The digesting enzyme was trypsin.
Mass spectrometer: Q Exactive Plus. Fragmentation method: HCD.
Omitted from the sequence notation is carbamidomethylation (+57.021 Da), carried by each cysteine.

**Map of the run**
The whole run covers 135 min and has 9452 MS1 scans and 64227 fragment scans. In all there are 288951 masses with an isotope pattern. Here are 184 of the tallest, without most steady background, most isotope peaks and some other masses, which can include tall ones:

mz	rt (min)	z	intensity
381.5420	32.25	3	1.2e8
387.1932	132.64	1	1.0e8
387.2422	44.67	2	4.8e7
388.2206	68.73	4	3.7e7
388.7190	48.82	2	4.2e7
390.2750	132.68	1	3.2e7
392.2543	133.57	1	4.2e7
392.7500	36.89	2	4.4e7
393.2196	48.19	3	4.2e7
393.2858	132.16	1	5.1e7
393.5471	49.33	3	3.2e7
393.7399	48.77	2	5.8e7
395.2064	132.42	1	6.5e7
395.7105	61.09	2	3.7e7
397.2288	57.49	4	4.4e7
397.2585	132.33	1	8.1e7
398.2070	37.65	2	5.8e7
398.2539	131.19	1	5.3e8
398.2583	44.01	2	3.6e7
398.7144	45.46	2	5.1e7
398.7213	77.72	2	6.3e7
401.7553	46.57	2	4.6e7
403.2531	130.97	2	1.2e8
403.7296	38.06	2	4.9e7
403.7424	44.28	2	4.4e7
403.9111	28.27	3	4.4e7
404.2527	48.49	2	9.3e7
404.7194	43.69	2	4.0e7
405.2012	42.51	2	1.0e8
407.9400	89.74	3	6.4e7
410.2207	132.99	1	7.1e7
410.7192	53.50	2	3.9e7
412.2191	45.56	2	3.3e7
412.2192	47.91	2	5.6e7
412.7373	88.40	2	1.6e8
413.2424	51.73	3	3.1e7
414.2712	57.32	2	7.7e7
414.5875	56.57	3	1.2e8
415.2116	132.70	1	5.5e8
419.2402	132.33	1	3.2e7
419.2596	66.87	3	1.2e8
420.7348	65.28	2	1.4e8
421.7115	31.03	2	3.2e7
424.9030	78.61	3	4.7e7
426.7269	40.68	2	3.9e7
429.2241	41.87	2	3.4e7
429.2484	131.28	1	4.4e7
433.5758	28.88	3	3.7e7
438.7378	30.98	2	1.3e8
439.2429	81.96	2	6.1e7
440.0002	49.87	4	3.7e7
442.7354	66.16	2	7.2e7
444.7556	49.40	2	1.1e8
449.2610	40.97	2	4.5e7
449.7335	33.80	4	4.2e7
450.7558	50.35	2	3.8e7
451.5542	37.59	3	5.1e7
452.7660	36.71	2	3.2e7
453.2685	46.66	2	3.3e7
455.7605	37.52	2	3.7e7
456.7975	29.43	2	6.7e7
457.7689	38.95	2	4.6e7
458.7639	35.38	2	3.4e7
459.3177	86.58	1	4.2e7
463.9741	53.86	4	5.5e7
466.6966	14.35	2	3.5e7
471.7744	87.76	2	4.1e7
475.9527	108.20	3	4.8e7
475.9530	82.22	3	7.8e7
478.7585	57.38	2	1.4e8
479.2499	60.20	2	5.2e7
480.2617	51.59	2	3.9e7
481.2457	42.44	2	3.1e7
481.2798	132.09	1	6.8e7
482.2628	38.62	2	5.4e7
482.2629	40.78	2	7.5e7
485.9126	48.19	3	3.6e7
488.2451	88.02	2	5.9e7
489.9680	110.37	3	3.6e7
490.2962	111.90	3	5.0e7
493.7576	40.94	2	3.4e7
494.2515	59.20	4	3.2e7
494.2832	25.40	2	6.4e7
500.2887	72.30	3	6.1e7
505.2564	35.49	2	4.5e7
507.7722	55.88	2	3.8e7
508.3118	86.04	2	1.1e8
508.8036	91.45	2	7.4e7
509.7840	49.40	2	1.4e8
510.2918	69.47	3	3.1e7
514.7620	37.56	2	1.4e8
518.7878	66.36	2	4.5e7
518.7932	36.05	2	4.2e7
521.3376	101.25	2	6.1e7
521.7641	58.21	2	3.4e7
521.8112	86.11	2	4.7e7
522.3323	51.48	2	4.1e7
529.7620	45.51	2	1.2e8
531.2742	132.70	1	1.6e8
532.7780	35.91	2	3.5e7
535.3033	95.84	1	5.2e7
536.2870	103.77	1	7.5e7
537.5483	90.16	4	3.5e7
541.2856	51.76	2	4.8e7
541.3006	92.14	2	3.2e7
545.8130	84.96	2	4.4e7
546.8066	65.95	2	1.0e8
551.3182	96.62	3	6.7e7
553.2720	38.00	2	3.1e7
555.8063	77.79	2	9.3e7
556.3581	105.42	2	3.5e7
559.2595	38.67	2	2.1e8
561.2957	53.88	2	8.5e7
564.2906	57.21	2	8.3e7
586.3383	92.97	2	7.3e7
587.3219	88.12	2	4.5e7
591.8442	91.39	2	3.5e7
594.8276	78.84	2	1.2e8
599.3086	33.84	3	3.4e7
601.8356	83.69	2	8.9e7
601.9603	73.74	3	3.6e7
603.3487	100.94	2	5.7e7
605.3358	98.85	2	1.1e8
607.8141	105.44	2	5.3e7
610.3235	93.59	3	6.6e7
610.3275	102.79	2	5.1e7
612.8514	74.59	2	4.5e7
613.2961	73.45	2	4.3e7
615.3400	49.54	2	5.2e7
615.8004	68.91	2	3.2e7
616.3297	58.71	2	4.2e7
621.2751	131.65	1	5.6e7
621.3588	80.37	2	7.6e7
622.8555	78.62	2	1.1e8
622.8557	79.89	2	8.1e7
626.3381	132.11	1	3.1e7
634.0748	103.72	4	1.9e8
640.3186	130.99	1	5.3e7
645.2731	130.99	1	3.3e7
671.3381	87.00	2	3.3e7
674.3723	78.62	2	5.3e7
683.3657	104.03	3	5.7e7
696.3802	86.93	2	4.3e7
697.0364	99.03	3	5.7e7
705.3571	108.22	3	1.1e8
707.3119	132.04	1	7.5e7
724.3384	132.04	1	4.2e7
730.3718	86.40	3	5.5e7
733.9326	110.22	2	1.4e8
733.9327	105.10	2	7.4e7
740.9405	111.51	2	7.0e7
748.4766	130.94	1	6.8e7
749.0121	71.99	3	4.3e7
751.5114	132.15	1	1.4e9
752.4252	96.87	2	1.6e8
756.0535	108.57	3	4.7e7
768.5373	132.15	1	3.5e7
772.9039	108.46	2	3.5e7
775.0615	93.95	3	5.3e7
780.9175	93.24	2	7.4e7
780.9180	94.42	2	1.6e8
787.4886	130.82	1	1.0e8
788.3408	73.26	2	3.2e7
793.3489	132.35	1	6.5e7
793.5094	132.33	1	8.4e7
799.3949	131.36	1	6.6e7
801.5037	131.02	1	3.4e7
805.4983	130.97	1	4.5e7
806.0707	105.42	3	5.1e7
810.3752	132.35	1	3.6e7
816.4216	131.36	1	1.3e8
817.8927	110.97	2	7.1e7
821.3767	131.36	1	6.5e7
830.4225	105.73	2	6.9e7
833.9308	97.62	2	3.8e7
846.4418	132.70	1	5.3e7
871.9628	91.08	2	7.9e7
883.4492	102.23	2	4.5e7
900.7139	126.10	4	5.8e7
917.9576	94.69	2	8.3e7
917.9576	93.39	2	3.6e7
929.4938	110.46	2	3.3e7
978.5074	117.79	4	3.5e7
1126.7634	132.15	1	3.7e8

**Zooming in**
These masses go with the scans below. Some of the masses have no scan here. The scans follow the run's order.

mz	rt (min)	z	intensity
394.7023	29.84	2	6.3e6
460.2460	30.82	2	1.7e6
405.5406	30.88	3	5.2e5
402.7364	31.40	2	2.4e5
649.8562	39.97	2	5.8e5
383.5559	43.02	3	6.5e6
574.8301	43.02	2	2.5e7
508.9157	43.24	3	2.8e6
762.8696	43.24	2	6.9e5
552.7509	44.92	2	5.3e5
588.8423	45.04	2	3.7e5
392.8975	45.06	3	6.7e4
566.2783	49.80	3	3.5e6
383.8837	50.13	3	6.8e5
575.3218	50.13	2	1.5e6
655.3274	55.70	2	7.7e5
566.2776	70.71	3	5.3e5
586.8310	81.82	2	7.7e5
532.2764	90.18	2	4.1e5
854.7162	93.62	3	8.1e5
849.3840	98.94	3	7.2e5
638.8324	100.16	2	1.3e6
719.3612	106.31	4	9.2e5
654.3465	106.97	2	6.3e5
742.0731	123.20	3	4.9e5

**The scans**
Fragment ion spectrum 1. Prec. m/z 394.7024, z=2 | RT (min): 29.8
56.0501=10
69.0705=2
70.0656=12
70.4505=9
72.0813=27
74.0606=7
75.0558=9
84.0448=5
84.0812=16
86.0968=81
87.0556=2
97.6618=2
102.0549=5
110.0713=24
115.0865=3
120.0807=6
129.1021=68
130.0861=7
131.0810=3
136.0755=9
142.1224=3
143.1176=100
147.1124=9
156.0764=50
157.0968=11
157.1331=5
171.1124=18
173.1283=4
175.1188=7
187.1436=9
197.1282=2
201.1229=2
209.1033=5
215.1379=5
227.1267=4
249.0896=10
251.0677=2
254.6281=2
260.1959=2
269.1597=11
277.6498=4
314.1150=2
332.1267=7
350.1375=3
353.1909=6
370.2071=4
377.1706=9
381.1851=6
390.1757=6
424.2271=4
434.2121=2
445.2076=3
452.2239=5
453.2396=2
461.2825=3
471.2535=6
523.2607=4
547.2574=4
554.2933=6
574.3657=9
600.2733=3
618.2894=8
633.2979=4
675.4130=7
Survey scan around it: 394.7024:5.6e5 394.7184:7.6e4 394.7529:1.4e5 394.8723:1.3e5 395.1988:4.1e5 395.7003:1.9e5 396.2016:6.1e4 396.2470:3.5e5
Annotated peaks:
74.0606: immonium T
86.0968: immonium L/I
110.0713: immonium H
143.1176: a2
156.0764: y1
171.1124: b2
187.1436: int. TI-CO
197.1282: int. TI-H2O
215.1379: int. TI
227.1267: y4-H2O 2+
249.0896: int. M[Oxidation]T
269.1597: y2
332.1267: int. M[Oxidation]TT-H2O
350.1375: int. M[Oxidation]TT
370.2071: y3
453.2396: y4-H2O
471.2535: y4
554.2933: y5-CH4SO
600.2733: y5-H2O
618.2894: y5
Putative IDs: {"GIM[Oxidation]TTIH": 0.50, "GLM[Oxidation]TTIH": 0.50}

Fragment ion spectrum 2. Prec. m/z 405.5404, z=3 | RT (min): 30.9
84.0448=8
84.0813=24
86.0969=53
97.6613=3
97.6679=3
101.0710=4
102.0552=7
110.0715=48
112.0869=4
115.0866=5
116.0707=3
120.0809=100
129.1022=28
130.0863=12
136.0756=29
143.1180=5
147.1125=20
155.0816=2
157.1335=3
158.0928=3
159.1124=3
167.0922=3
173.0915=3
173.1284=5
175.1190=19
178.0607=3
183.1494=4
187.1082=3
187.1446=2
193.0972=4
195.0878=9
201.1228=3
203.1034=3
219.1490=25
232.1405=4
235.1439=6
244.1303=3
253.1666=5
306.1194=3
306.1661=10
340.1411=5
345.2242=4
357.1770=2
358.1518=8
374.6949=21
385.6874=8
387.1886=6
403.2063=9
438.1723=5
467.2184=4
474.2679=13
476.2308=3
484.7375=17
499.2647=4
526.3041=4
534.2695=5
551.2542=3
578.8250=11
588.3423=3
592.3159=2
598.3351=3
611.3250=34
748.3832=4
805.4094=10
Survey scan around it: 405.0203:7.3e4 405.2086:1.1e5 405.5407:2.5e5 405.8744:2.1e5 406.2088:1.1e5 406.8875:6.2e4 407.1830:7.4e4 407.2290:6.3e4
Annotated peaks:
84.0448: immonium E-H2O
86.0969: immonium L/I
102.0552: immonium E
110.0715: immonium H
112.0869: immonium R-NH3
120.0809: immonium F
136.0756: immonium Y
167.0922: int. GH-CO
195.0878: int. GH
219.1490: a2
306.1661: y5 2+
345.2242: y3
358.1518: int. YGH
374.6949: y6 2+
403.2063: y7 2+
474.2679: y4
484.7375: y8 2+
534.2695: y9 2+
611.3250: y5
748.3832: y6
805.4094: y7
Putative IDs: {"FVYGHHERLG": 0.99}

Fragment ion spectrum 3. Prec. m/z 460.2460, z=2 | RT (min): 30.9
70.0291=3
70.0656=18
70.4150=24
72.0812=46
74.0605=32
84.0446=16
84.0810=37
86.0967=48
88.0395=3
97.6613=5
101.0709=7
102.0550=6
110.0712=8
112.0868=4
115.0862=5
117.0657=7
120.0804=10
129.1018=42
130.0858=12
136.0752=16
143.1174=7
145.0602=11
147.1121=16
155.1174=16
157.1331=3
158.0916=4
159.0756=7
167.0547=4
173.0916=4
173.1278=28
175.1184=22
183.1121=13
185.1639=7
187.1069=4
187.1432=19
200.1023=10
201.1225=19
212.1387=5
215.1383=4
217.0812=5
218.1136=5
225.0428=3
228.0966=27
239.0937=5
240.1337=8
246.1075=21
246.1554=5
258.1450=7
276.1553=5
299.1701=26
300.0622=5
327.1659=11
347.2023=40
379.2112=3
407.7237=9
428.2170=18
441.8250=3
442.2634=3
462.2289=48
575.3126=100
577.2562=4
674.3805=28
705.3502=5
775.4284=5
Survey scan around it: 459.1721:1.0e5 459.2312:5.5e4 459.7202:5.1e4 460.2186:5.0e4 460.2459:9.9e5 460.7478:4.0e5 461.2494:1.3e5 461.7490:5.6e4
Annotated peaks:
72.0812: immonium V
74.0605: immonium T
86.0967: immonium L/I
88.0395: immonium D
112.0868: immonium R-NH3
117.0657: a2
145.0602: b2
158.0916: y1-NH3
159.0756: int. GT
173.0916: int. TA
173.1278: int. TV-CO
175.1184: y1
183.1121: int. TV-H2O
201.1225: int. TV
217.0812: int. DT
218.1136: a3
228.0966: b3-H2O
240.1337: int. GTV-H2O
246.1075: b3
246.1554: y2
258.1450: int. GTV
327.1659: b4-H2O
347.2023: y3
379.2112: y7-H2O 2+
407.7237: y8-H2O 2+
462.2289: y4
575.3126: y5
674.3805: y6
775.4284: y7
Putative IDs: {"SGTVLDTAR": 0.99}

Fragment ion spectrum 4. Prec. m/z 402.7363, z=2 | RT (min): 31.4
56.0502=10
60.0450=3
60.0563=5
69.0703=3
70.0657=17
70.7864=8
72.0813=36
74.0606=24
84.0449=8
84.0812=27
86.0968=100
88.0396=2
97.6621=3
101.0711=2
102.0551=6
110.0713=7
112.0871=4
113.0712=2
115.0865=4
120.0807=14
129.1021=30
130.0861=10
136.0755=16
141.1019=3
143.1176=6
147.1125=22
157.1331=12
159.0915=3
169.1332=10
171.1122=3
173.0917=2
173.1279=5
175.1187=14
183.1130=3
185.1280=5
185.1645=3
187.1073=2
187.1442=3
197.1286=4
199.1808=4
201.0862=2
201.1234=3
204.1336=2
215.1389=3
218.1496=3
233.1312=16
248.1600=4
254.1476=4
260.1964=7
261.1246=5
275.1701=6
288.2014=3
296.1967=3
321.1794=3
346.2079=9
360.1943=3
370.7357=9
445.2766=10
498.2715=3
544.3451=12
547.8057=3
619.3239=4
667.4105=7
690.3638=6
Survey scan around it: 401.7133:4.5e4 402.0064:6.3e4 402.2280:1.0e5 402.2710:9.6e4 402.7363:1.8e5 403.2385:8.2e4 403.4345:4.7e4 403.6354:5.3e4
Annotated peaks:
72.0813: immonium V
84.0812: immonium K-NH3
86.0968: immonium L/I
129.1021: y1-H2O
130.0861: y1-NH3
143.1176: int. VA-CO
147.1125: y1
171.1122: int. VA
197.1286: b2-CH4SO
201.1234: y2-NH3
218.1496: y2
233.1312: a2
261.1246: b2
275.1701: y3
296.1967: b3-CH4SO
346.2079: y4
360.1943: b3
370.7357: precursor-CH4SO 2+
445.2766: y5
544.3451: y6
Putative IDs: {"M[Oxidation]LVVAGAK": 0.95}

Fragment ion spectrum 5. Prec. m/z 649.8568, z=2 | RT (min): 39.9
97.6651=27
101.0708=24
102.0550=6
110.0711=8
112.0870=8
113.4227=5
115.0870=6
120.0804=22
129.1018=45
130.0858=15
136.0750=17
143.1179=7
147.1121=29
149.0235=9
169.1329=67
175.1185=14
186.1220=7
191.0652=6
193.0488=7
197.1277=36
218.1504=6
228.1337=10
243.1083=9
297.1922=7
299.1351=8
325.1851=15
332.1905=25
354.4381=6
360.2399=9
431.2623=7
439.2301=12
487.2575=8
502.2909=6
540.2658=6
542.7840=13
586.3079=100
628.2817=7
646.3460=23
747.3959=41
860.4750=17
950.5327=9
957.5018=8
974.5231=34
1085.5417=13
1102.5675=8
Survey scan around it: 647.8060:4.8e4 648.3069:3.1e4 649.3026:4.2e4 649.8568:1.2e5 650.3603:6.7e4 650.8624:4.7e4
Annotated peaks:
101.0708: immonium Q
129.1018: y1-H2O
130.0858: y1-NH3
147.1121: y1
169.1329: a2
197.1277: b2
228.1337: int. VQ
243.1083: int. QN
297.1922: a3
325.1851: b3
332.1905: y3
431.2623: y4
439.2301: b4
502.2909: y5
542.7840: y11-H2O 2+
646.3460: y7
747.3959: y8
860.4750: y9
957.5018: y10-NH3
974.5231: y10
1085.5417: y11-NH3
1102.5675: y11
Putative IDs: {"PVQNLTGSAVGQK": 0.99}

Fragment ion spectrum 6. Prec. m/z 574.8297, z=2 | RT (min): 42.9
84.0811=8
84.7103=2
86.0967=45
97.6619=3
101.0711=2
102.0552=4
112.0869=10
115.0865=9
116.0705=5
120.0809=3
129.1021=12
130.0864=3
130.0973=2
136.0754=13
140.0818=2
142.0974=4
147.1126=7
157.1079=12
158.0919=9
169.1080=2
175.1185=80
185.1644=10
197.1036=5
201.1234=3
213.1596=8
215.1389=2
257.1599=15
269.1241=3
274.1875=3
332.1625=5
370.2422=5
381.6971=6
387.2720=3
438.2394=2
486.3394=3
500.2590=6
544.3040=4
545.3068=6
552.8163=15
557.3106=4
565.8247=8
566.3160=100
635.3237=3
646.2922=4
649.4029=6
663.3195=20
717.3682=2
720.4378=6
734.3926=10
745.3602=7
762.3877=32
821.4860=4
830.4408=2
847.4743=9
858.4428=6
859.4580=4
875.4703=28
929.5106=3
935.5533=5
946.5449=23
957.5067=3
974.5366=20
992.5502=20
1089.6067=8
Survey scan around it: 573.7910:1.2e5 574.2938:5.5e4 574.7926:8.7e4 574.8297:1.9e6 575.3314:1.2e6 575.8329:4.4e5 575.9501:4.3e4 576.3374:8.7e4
Annotated peaks:
86.0967: immonium L/I
112.0869: immonium R-NH3
136.0754: immonium Y
157.1079: y1-H2O
158.0919: y1-NH3
175.1185: y1
185.1644: int. VL-CO
197.1036: b2-NH3
213.1596: int. VL
257.1599: y2-NH3
274.1875: y2
332.1625: b6 2+
370.2422: y3-NH3
381.6971: b7 2+
387.2720: y3
438.2394: b8 2+
486.3394: y4
500.2590: b5
565.8247: precursor-H2O 2+
566.3160: precursor-NH3 2+
635.3237: a6
646.2922: b6-NH3
649.4029: y5
663.3195: b6
720.4378: y6
734.3926: a7
745.3602: b7-NH3
762.3877: b7
821.4860: y7
847.4743: a8
858.4428: b8-NH3
875.4703: b8
946.5449: a9
957.5067: b9-NH3
974.5366: b9
992.5502: y9
Putative IDs: {"RGNTAYVLVR": 0.99}

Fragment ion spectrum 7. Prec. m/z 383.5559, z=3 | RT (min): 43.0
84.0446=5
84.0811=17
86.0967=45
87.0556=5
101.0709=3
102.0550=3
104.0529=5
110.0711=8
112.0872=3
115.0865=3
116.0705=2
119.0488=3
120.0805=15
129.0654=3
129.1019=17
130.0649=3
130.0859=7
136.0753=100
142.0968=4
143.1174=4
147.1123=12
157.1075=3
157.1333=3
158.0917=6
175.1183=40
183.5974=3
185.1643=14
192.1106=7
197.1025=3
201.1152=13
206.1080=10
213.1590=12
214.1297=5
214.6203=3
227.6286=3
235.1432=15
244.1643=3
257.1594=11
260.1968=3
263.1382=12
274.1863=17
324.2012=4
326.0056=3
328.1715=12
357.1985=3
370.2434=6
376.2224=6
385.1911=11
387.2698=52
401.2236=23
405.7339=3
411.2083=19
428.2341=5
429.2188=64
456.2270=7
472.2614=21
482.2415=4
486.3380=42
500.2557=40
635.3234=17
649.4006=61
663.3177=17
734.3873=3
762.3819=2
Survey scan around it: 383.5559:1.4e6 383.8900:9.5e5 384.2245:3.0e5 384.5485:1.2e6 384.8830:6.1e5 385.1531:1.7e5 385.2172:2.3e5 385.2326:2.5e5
The same neutral mass as scan 6, in a different charge state and at about the same time. Shared peaks include that scan's b5, b6, b7, y1, y2, y3, y4 and y5.
Annotated peaks:
86.0967: immonium L/I
87.0556: immonium N
112.0872: immonium R-NH3
136.0753: immonium Y
157.1075: y1-H2O
158.0917: y1-NH3
175.1183: y1
185.1643: int. VL-CO
197.1025: b2-NH3
206.1080: b4-H2O 2+
213.1590: int. VL
214.1297: b2
235.1432: int. YV-CO
257.1594: y2-NH3
263.1382: int. YV
274.1863: y2
328.1715: b3
370.2434: y3-NH3
376.2224: int. YVL
387.2698: y3
401.2236: a4
411.2083: b4-H2O
429.2188: b4
472.2614: a5
482.2415: b5-H2O
486.3380: y4
500.2557: b5
635.3234: a6
649.4006: y5
663.3177: b6
734.3873: a7
762.3819: b7
Putative IDs: {"RGNTAYVLVR": 0.99}

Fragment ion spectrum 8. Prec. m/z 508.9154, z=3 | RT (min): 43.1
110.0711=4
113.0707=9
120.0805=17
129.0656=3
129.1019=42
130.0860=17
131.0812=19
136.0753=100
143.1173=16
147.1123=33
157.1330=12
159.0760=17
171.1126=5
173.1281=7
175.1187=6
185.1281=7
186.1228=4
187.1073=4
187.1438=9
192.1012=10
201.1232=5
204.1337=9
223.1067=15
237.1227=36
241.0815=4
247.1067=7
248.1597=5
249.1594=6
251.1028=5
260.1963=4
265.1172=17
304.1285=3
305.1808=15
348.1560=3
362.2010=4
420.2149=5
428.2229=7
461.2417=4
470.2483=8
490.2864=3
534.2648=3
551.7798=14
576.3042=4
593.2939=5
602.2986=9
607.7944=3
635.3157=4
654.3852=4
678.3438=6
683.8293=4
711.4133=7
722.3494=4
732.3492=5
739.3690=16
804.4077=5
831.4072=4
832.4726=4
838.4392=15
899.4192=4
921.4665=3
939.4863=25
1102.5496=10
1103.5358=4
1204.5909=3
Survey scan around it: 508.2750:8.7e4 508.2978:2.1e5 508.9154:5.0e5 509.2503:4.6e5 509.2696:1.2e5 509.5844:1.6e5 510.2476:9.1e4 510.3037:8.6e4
Annotated peaks:
129.1019: y1-H2O
130.0860: y1-NH3
131.0812: a2
136.0753: immonium Y
147.1123: y1
159.0760: b2
173.1281: int. TV-CO
201.1232: int. TV
223.1067: int. SY-CO
237.1227: int. YT-CO
247.1067: int. YT-H2O
248.1597: y2
251.1028: int. SY
265.1172: int. YT
304.1285: b3-H2O
305.1808: y3
461.2417: y8-H2O 2+
470.2483: y8 2+
534.2648: int. VYRD
551.7798: y9 2+
576.3042: y5
593.2939: y10-H2O 2+
602.2986: y10 2+
683.8293: y11 2+
722.3494: y6-NH3
739.3690: y6
838.4392: y7
921.4665: y8-H2O
939.4863: y8
1102.5496: y9
Putative IDs: {"ASYTYTVYRDGTK": 0.99}

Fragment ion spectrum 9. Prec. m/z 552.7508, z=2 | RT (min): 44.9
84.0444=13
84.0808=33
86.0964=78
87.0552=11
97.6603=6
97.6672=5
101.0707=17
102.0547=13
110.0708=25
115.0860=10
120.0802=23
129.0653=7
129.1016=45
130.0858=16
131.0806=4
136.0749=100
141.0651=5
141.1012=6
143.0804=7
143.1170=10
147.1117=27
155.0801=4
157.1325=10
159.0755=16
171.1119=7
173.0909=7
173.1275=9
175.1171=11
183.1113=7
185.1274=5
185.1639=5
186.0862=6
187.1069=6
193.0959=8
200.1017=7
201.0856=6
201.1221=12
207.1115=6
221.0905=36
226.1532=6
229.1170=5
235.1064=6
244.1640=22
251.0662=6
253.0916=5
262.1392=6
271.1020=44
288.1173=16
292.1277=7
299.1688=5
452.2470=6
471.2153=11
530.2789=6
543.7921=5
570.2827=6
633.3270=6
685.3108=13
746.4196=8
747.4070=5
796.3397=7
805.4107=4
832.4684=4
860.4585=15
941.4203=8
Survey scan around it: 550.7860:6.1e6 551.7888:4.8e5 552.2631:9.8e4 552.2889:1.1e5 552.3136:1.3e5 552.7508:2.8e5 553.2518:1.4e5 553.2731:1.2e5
Annotated peaks:
84.0444: immonium Q-NH3
86.0964: immonium L/I
101.0707: immonium Q
110.0708: immonium H
129.0653: int. GA
136.0749: immonium Y
173.1275: int. SI-CO
183.1113: int. SI-H2O
187.1069: int. VS
193.0959: a2
200.1017: int. AQ
201.1221: int. SI
221.0905: b2
253.0916: y2-H2O
271.1020: y2
292.1277: b3
471.2153: y4
570.2827: y5
685.3108: y6
796.3397: y7-NH3
941.4203: y9
Putative IDs: {"YGAQDVSIHD": 0.99}

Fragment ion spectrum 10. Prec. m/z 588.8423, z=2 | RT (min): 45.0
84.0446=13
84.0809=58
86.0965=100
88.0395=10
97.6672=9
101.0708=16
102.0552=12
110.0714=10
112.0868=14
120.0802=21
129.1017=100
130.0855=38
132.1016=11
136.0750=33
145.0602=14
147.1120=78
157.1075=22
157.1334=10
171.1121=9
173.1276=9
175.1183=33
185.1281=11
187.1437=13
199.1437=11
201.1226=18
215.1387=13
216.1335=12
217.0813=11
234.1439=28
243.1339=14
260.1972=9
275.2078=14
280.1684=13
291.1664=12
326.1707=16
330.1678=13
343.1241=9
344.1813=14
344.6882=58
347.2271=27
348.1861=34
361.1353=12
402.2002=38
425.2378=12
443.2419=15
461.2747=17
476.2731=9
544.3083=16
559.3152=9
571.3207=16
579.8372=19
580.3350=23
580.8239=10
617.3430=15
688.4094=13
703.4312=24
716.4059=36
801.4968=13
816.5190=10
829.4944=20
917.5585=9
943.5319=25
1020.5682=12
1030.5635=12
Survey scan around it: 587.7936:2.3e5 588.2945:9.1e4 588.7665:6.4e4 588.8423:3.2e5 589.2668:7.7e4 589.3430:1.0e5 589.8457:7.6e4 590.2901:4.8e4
Annotated peaks:
84.0809: immonium K-NH3
86.0965: immonium L/I
112.0868: immonium R-NH3
129.1017: y1-H2O
130.0855: y1-NH3
136.0750: immonium Y
147.1120: y1
216.1335: y2-H2O
234.1439: y2
291.1664: y3
348.1861: y4
461.2747: y5
579.8372: precursor-H2O 2+
580.3350: precursor-H2O 2+ M+1
617.3430: b5
688.4094: a6
716.4059: b6
801.4968: a7
829.4944: b7
943.5319: b9
1020.5682: y10
1030.5635: b10
Putative IDs: {"RPYTVVLGGSK": 0.99}

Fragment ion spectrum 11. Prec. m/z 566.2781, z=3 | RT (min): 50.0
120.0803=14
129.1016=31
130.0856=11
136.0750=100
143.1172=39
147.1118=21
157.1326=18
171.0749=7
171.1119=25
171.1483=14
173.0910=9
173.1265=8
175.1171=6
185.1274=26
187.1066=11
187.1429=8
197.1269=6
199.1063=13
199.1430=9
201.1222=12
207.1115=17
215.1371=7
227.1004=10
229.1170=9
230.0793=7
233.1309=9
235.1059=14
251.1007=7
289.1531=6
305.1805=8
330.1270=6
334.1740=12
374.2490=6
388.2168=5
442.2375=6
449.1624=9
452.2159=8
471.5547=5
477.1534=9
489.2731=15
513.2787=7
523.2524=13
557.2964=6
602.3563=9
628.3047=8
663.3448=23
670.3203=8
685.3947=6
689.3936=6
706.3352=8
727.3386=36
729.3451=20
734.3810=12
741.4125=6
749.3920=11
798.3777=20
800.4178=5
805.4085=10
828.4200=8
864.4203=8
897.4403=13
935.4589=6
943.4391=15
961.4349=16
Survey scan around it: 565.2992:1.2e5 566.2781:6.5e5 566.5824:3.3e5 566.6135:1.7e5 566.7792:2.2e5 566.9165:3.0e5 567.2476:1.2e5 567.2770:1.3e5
Annotated peaks:
129.1016: y1-H2O
130.0856: y1-NH3
136.0750: immonium Y
147.1118: y1
157.1326: a2
185.1274: b2
201.1222: y2-NH3
374.2490: y3
489.2731: y4
602.3563: y5
685.3947: y6-CH4SO
749.3920: y6
800.4178: y7-CH4SO
864.4203: y7
935.4589: y8
Putative IDs: {"IATPESYADM[Oxidation]LDRAK": 0.99}

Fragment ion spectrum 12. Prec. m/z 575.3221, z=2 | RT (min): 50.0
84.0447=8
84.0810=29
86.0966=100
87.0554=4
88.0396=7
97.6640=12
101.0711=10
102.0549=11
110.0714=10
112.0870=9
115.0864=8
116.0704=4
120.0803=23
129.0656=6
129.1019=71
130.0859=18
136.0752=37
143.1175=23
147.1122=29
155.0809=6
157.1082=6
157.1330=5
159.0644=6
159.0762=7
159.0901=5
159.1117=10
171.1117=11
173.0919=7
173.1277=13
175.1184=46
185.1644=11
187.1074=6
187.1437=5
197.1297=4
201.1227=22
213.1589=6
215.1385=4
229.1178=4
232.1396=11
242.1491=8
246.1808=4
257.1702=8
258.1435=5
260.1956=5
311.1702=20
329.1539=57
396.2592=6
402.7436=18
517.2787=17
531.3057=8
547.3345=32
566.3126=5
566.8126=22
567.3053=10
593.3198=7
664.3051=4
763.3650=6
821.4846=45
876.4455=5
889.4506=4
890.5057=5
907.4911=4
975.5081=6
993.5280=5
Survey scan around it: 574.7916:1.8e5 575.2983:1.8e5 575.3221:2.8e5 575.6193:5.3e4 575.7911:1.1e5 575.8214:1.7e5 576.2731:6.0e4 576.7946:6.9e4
Relative to scan 7, the neutral mass is about 0.98 Da heavier. Recurring here: that scan's y1. Shifted by that mass: that scan's b3 to 329.1539, b6 to 664.3051, b7 to 763.3650.
Annotated peaks:
86.0966: immonium L/I
112.0870: immonium R-NH3
136.0752: immonium Y
157.1082: y1-H2O
175.1184: y1
329.1539: b3
566.3126: precursor-H2O 2+
566.8126: precursor-NH3 2+
664.3051: b6
763.3650: b7
821.4846: y7
876.4455: b8
975.5081: b9
993.5280: y9
Putative IDs: {"RGN[Deamidated]TAYVLVR": 0.99}

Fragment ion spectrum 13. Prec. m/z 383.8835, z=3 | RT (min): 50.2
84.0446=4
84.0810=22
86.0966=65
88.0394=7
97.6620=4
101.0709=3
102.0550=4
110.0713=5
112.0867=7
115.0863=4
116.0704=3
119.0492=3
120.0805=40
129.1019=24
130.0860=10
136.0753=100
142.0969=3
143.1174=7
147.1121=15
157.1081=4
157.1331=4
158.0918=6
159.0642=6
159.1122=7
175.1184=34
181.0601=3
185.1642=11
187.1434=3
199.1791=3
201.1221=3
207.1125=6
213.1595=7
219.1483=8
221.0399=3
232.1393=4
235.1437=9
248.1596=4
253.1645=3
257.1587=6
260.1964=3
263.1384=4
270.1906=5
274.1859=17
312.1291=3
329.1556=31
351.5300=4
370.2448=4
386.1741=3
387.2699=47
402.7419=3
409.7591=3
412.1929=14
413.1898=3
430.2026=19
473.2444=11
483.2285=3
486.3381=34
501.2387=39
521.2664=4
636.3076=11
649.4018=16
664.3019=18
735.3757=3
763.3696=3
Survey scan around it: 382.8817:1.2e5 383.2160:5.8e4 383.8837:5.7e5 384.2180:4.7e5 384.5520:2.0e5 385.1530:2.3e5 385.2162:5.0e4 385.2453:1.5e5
Same neutral mass as scan 12, in a different charge state and at about the same time. Recurring here: scan 12's b3, b6, b7 and y1.
Annotated peaks:
86.0966: immonium L/I
112.0867: immonium R-NH3
136.0753: immonium Y
157.1081: y1-H2O
158.0918: y1-NH3
175.1184: y1
185.1642: int. VL-CO
213.1595: int. VL
235.1437: int. YV-CO
257.1587: y2-NH3
263.1384: int. YV
274.1859: y2
312.1291: b3-NH3
329.1556: b3
370.2448: y3-NH3
387.2699: y3
412.1929: b4-H2O
430.2026: b4
473.2444: a5
483.2285: b5-H2O
486.3381: y4
501.2387: b5
636.3076: a6
649.4018: y5
664.3019: b6
735.3757: a7
763.3696: b7
Putative IDs: {"RGN[Deamidated]TAYVLVR": 0.98}

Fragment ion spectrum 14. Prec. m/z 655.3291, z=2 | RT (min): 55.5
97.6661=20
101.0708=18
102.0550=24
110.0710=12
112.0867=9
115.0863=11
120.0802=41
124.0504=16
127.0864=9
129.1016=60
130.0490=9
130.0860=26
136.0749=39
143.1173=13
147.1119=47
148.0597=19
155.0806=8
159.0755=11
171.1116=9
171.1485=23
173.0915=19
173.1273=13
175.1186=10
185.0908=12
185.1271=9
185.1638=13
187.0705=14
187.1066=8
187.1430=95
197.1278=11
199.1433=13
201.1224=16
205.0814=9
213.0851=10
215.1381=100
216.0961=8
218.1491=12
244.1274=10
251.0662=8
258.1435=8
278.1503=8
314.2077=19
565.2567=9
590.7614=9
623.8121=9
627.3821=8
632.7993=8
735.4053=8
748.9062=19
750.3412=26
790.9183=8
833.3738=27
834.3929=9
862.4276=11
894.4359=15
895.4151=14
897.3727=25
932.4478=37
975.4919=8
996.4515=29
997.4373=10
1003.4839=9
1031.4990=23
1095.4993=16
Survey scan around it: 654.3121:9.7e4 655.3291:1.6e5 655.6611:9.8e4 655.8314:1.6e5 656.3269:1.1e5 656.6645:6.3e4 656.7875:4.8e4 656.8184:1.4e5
Annotated peaks:
102.0550: immonium E
129.1016: y1-H2O
130.0860: y1-NH3
147.1119: y1
187.1430: a2
197.1278: b2-H2O
215.1381: b2
278.1503: y2
314.2077: b3
565.2567: y5
750.3412: y7
833.3738: y8-CH4SO
897.3727: y8
932.4478: y9-CH4SO
996.4515: y9
1095.4993: y10
Putative IDs: {"TLVVM[Oxidation]ANTGEMK": 0.99}

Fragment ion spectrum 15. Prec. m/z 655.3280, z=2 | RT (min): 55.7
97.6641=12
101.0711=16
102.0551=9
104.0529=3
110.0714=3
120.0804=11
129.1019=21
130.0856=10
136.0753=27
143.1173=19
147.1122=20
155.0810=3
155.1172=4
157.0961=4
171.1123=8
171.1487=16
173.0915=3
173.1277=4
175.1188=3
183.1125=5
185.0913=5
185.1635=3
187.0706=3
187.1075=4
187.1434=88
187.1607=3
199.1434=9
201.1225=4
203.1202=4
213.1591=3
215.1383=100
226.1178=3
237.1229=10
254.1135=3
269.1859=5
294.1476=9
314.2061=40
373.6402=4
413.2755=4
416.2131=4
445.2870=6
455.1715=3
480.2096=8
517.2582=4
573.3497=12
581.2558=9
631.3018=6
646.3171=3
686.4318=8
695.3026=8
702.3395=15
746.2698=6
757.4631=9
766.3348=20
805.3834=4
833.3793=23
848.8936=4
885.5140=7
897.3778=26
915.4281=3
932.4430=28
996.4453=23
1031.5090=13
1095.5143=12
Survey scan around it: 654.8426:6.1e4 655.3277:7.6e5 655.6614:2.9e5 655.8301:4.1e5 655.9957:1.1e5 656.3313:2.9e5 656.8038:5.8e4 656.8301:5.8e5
Same precursor as scan 14 and at about the same time. A modification may sit on another residue here, which would move the fragments between the two sites. Recurring here: scan 14's b2, b3, y1, y8, y9 and y10.
Annotated peaks:
102.0551: immonium E
104.0529: immonium M
129.1019: y1-H2O
130.0856: y1-NH3
147.1122: y1
171.1487: int. VV-CO
185.1635: int. LV-CO
187.0706: int. GE
187.1434: a2
199.1434: int. VV
213.1591: int. LV
215.1383: b2
294.1476: y2
314.2061: b3
413.2755: b4
416.2131: y4-CH4SO
480.2096: y4
517.2582: y5-CH4SO
581.2558: y5
631.3018: y6-CH4SO
646.3171: precursor-H2O 2+
695.3026: y6
702.3395: y7-CH4SO
766.3348: y7
833.3793: y8-CH4SO
897.3778: y8
932.4430: y9-CH4SO
996.4453: y9
1031.5090: y10-CH4SO
1095.5143: y10
Putative IDs: {"TLVVMANTGEM[Oxidation]K": 0.99}

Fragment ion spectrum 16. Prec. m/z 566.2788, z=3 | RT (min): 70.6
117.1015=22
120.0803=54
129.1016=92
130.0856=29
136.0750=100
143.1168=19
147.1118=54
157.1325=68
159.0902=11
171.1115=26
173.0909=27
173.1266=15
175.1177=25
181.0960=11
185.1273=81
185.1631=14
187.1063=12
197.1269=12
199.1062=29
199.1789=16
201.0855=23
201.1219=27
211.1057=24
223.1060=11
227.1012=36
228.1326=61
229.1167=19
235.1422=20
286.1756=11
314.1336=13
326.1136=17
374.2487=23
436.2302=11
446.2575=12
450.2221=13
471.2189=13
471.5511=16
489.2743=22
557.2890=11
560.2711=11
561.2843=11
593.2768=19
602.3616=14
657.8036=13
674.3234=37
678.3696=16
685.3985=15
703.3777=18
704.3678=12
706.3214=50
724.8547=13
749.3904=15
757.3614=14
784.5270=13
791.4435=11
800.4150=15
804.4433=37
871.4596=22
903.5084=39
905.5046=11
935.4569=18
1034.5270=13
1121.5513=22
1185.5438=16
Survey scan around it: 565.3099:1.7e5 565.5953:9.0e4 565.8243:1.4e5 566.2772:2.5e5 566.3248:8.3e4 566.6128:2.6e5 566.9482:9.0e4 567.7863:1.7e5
The same precursor as scan 11, but 21 min later. Recurring here: scan 11's b2, y1, y3, y4, y5, y6 and y8.
Annotated peaks:
129.1016: y1-H2O
130.0856: y1-NH3
136.0750: immonium Y
147.1118: y1
157.1325: a2
185.1273: b2
201.1219: y2-NH3
286.1756: b3
314.1336: int. PES
374.2487: y3
471.2189: y12 3+
471.5511: y12 3+ M+1
489.2743: y4
560.2711: precursor-H2O 3+
593.2768: y10 2+
602.3616: y5
657.8036: y11 2+
674.3234: y12-CH4SO 2+
685.3985: y6-CH4SO
706.3214: y12 2+
749.3904: y6
800.4150: y7-CH4SO
871.4596: y8-CH4SO
935.4569: y8
1121.5513: y10-CH4SO
1185.5438: y10
Putative IDs: {"IATPESYADM[Oxidation]LDRAK": 0.99}

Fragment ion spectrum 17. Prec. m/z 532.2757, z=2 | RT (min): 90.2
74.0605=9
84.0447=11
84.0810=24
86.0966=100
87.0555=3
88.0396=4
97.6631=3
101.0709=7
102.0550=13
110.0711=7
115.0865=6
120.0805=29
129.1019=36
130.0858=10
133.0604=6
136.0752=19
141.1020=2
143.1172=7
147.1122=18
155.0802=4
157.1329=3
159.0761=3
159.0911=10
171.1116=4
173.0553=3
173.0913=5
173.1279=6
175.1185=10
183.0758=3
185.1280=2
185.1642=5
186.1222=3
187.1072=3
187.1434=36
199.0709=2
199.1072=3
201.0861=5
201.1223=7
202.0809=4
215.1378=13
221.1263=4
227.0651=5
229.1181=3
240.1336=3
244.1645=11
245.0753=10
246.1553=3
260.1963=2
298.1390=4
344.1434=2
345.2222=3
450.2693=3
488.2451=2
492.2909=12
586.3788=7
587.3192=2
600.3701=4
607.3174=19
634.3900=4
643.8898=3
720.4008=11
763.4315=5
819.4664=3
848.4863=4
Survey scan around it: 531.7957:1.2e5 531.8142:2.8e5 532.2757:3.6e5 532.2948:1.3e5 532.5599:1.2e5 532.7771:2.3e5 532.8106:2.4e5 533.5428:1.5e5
Annotated peaks:
74.0605: immonium T
84.0447: immonium E-H2O
84.0810: immonium K-NH3
86.0966: immonium L/I
88.0396: immonium D
102.0550: a1
129.1019: y1-H2O
130.0858: y1-NH3
147.1122: y1
227.0651: b2-H2O
245.0753: b2
344.1434: b3
488.2451: y4-H2O
607.3174: y5
720.4008: y6
819.4664: y7
Putative IDs: {"EDVITEMVK": 0.90}

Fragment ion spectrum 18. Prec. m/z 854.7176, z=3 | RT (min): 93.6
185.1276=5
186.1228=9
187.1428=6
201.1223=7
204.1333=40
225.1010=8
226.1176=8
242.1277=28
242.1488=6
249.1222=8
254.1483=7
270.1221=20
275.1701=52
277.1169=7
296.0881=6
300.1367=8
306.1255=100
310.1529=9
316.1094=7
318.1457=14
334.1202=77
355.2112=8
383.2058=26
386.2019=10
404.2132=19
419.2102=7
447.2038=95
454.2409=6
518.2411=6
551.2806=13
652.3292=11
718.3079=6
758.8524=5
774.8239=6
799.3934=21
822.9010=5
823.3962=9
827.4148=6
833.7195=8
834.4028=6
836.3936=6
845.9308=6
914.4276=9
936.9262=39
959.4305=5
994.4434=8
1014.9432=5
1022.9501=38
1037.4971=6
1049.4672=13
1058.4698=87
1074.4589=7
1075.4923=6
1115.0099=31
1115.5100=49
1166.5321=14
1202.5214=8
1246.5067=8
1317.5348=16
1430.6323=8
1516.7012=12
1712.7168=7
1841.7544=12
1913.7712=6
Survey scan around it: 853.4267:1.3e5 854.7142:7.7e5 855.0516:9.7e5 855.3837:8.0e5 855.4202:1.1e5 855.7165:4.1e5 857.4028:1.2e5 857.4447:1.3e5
Annotated peaks:
185.1276: int. IA
186.1228: y2-H2O
204.1333: y2
226.1176: int. QP
242.1488: int. IAG
249.1222: int. FT
270.1221: b2-CH4SO
275.1701: y3
277.1169: int. FE
306.1255: a2
316.1094: b2-H2O
334.1202: b2
383.2058: b3-CH4SO
386.2019: y4-H2O
404.2132: y4
419.2102: a3
447.2038: b3
454.2409: b4-CH4SO
518.2411: b4
551.2806: y5
652.3292: y6
718.3079: int. PARYDD
758.8524: y13 2+
799.3934: y7
914.4276: y8
936.9262: y17 2+
994.4434: y18 2+
1022.9501: y19 2+
1049.4672: y20-H2O 2+
1058.4698: y20 2+
1115.0099: y21 2+
1115.5100: y21 2+ M+1
1516.7012: y13
Putative IDs: {"M[Oxidation]WIAGDGGNQPARYDDFTFEAGK": 0.98}

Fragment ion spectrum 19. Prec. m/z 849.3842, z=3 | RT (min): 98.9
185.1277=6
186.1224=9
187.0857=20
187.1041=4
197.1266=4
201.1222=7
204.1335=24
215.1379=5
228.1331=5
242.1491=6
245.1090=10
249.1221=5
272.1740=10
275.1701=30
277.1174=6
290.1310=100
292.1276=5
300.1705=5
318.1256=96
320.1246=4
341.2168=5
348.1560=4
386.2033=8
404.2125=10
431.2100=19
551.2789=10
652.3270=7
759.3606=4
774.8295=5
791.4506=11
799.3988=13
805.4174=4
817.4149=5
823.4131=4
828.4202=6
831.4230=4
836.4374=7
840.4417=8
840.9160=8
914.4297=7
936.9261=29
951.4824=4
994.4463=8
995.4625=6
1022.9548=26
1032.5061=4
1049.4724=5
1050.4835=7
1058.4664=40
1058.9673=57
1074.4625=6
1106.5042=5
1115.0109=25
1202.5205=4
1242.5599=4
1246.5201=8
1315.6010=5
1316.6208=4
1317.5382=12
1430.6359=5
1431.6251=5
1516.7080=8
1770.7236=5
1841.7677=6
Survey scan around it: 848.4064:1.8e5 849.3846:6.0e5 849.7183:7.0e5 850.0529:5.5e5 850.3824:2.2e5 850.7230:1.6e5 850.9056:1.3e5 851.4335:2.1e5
Against scan 18, the neutral mass is about 16.00 Da lighter. Shared peaks include that scan's y7, y8, y13, y17 2+, y18 2+, y19 2+, y20 2+ and y21 2+. Moved by the same mass: that scan's b2 to 318.1256, b3 to 431.2100.
Annotated peaks:
185.1277: int. IA
186.1224: y2-H2O
187.1041: y2-NH3
204.1335: y2
242.1491: int. IAG
249.1221: int. FT
272.1740: int. WI-CO
275.1701: y3
277.1174: int. FE
290.1310: a2
300.1705: int. WI
318.1256: b2
348.1560: int. FEA
386.2033: y4-H2O
404.2125: y4
431.2100: b3
551.2789: y5
652.3270: y6
799.3988: y7
914.4297: y8
936.9261: y17 2+
994.4463: y18 2+
1022.9548: y19 2+
1049.4724: y20-H2O 2+
1058.4664: y20 2+
1058.9673: y20 2+ M+1
1106.5042: y21-NH3 2+
1115.0109: y21 2+
1516.7080: y13
Putative IDs: {"MWIAGDGGNQPARYDDFTFEAGK": 0.99}

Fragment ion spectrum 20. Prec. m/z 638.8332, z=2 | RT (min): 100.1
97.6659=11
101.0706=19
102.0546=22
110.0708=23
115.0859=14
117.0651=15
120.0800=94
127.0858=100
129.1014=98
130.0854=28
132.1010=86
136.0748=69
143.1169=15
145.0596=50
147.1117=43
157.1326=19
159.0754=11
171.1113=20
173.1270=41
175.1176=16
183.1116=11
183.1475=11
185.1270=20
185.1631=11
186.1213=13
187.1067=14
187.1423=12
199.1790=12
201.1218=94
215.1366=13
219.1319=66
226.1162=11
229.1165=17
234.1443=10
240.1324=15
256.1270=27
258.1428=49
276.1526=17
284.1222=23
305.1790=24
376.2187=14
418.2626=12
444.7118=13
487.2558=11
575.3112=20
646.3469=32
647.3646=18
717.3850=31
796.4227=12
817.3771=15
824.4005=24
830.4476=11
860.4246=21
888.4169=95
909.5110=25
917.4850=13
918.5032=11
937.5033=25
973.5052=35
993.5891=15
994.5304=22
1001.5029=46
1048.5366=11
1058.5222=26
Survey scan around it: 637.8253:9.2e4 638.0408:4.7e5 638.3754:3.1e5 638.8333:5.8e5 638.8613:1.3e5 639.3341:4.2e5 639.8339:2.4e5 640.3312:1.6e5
Annotated peaks:
132.1010: y1
201.1218: a2
219.1319: y2
229.1165: b2
258.1428: y3-H2O
276.1526: y3
444.7118: b8 2+
817.3771: b7
860.4246: a8
888.4169: b8
937.5033: b9-CH4SO
973.5052: a9
1001.5029: b9
1048.5366: y10
1058.5222: b10
Putative IDs: {"DLM[Oxidation]DRLGAIGSL": 0.99}

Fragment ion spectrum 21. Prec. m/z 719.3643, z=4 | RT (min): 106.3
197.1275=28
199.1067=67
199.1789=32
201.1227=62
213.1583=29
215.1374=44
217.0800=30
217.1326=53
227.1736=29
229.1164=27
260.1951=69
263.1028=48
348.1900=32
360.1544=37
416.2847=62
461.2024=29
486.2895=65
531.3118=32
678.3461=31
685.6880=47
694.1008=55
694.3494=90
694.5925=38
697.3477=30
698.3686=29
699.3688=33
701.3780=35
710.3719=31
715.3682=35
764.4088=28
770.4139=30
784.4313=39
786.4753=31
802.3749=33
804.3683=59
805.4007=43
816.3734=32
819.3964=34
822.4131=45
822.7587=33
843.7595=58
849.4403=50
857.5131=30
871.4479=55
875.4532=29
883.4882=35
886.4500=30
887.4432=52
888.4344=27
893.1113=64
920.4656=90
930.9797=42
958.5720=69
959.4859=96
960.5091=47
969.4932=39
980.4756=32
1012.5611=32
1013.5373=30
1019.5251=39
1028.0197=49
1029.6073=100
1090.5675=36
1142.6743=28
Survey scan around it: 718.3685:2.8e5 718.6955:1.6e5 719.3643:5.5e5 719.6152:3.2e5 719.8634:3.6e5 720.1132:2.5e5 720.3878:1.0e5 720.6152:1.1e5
Annotated peaks:
199.1067: b2
260.1951: y2
360.1544: int. PFD
416.2847: y4
461.2024: b4
531.3118: y5
685.6880: y21 3+
694.1008: y27 4+
694.3494: y27 4+ M+1
786.4753: y7
802.3749: b7-H2O
805.4007: y24 3+
843.7595: y25 3+
857.5131: y8
930.9797: y19 2+
958.5720: y9
959.4859: y20 2+
1012.5611: y10-NH3
1019.5251: y21-NH3 2+
1028.0197: y21 2+
1029.6073: y10
1142.6743: y11
Putative IDs: {"TPFDLVM[Oxidation]HGGSGSTAEEIATAVRN[Deamidated]GVIK": 0.95}

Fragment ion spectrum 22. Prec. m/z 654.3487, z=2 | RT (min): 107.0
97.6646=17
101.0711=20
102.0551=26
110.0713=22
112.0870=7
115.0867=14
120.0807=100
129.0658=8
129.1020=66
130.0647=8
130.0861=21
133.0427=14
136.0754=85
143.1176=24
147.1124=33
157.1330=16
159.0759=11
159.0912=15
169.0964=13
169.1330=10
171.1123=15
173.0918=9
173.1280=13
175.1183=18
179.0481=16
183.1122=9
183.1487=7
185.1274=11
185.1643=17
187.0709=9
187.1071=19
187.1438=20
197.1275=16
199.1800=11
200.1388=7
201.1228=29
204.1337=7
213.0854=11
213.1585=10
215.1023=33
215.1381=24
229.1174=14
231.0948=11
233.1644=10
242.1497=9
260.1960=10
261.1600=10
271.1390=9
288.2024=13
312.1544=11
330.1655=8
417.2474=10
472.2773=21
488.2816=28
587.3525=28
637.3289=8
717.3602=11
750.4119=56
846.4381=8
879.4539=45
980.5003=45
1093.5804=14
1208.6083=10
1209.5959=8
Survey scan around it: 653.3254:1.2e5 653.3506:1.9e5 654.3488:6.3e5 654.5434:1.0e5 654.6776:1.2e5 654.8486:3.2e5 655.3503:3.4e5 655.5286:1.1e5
Annotated peaks:
102.0551: immonium E
112.0870: immonium R-NH3
136.0754: immonium Y
187.1071: a2
215.1023: b2
288.2024: y2
312.1544: int. DLT-H2O
330.1655: int. DLT
417.2474: y3
488.2816: y4
587.3525: y5
750.4119: y6
879.4539: y7
980.5003: y8
1093.5804: y9
1208.6083: y10
Putative IDs: {"VDLTEYVAERL": 0.99}

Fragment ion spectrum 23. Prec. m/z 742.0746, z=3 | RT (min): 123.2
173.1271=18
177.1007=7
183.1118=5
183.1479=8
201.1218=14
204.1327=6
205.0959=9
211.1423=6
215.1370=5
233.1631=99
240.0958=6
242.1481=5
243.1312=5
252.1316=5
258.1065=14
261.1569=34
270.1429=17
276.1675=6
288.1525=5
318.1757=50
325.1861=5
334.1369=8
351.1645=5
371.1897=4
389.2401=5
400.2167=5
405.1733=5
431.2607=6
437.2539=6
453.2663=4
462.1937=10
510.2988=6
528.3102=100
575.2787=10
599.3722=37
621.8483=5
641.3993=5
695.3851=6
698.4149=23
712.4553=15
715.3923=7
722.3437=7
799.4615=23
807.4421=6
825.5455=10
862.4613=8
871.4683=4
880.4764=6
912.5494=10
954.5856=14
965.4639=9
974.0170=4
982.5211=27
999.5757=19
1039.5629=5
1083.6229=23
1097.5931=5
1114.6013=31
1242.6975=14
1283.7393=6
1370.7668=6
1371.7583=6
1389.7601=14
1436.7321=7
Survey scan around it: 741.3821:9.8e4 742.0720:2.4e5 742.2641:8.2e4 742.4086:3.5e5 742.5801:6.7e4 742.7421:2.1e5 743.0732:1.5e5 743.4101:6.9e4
Annotated peaks:
173.1271: int. SL-CO
177.1007: int. GF-CO
183.1118: int. SL-H2O
183.1479: int. LP-CO
201.1218: int. SL
204.1327: y2
205.0959: int. GF
211.1423: int. LP
215.1370: int. LT
233.1631: a2
240.0958: int. EQ-H2O
242.1481: int. QI
258.1065: int. EQ
261.1569: b2
276.1675: int. FK
318.1757: b3
325.1861: int. PIGG
334.1369: int. GFE
371.1897: int. EQI
405.1733: int. FEQ
431.2607: y5
462.1937: int. GFEQ
528.3102: y6
621.8483: y13 2+
641.3993: y7
695.3851: y14 2+
698.4149: y8
722.3437: b6
799.4615: y9
807.4421: y16-NH3 2+
871.4683: y17-H2O 2+
880.4764: y17 2+
912.5494: y10
965.4639: b8-NH3
974.0170: b18-NH3 2+
982.5211: b18 2+
999.5757: y11
1114.6013: y12
1242.6975: y13
1371.7583: y14-H2O
1389.7601: y14
Putative IDs: {"FLGFEQIFKN[Deamidated]SLTGLPIGGGK": 0.99}

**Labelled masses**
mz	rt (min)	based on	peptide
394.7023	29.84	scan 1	GIM[Oxidation]TTIH (I or L uncertain)
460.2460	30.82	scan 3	SGTVLDTAR
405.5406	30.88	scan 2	FVYGHHERLG
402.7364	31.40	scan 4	M[Oxidation]LVVAGAK
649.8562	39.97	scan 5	PVQNLTGSAVGQK
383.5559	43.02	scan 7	RGNTAYVLVR
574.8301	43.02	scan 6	RGNTAYVLVR
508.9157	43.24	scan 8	ASYTYTVYRDGTK
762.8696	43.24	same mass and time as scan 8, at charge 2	ASYTYTVYRDGTK
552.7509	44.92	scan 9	YGAQDVSIHD
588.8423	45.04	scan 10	RPYTVVLGGSK
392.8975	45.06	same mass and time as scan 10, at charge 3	RPYTVVLGGSK
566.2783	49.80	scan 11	IATPESYADM[Oxidation]LDRAK
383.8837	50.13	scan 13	RGN[Deamidated]TAYVLVR
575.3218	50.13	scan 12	RGN[Deamidated]TAYVLVR
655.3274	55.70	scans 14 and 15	TLVVMANTGEM[Oxidation]K
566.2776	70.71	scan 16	IATPESYADM[Oxidation]LDRAK
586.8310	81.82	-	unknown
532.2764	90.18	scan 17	EDVITEMVK
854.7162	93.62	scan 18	M[Oxidation]WIAGDGGNQPARYDDFTFEAGK
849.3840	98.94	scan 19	MWIAGDGGNQPARYDDFTFEAGK
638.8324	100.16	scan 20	DLM[Oxidation]DRLGAIGSL
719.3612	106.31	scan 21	TPFDLVM[Oxidation]HGGSGSTAEEIATAVRN[Deamidated]GVIK
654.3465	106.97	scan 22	VDLTEYVAERL
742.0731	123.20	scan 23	FLGFEQIFKN[Deamidated]SLTGLPIGGGK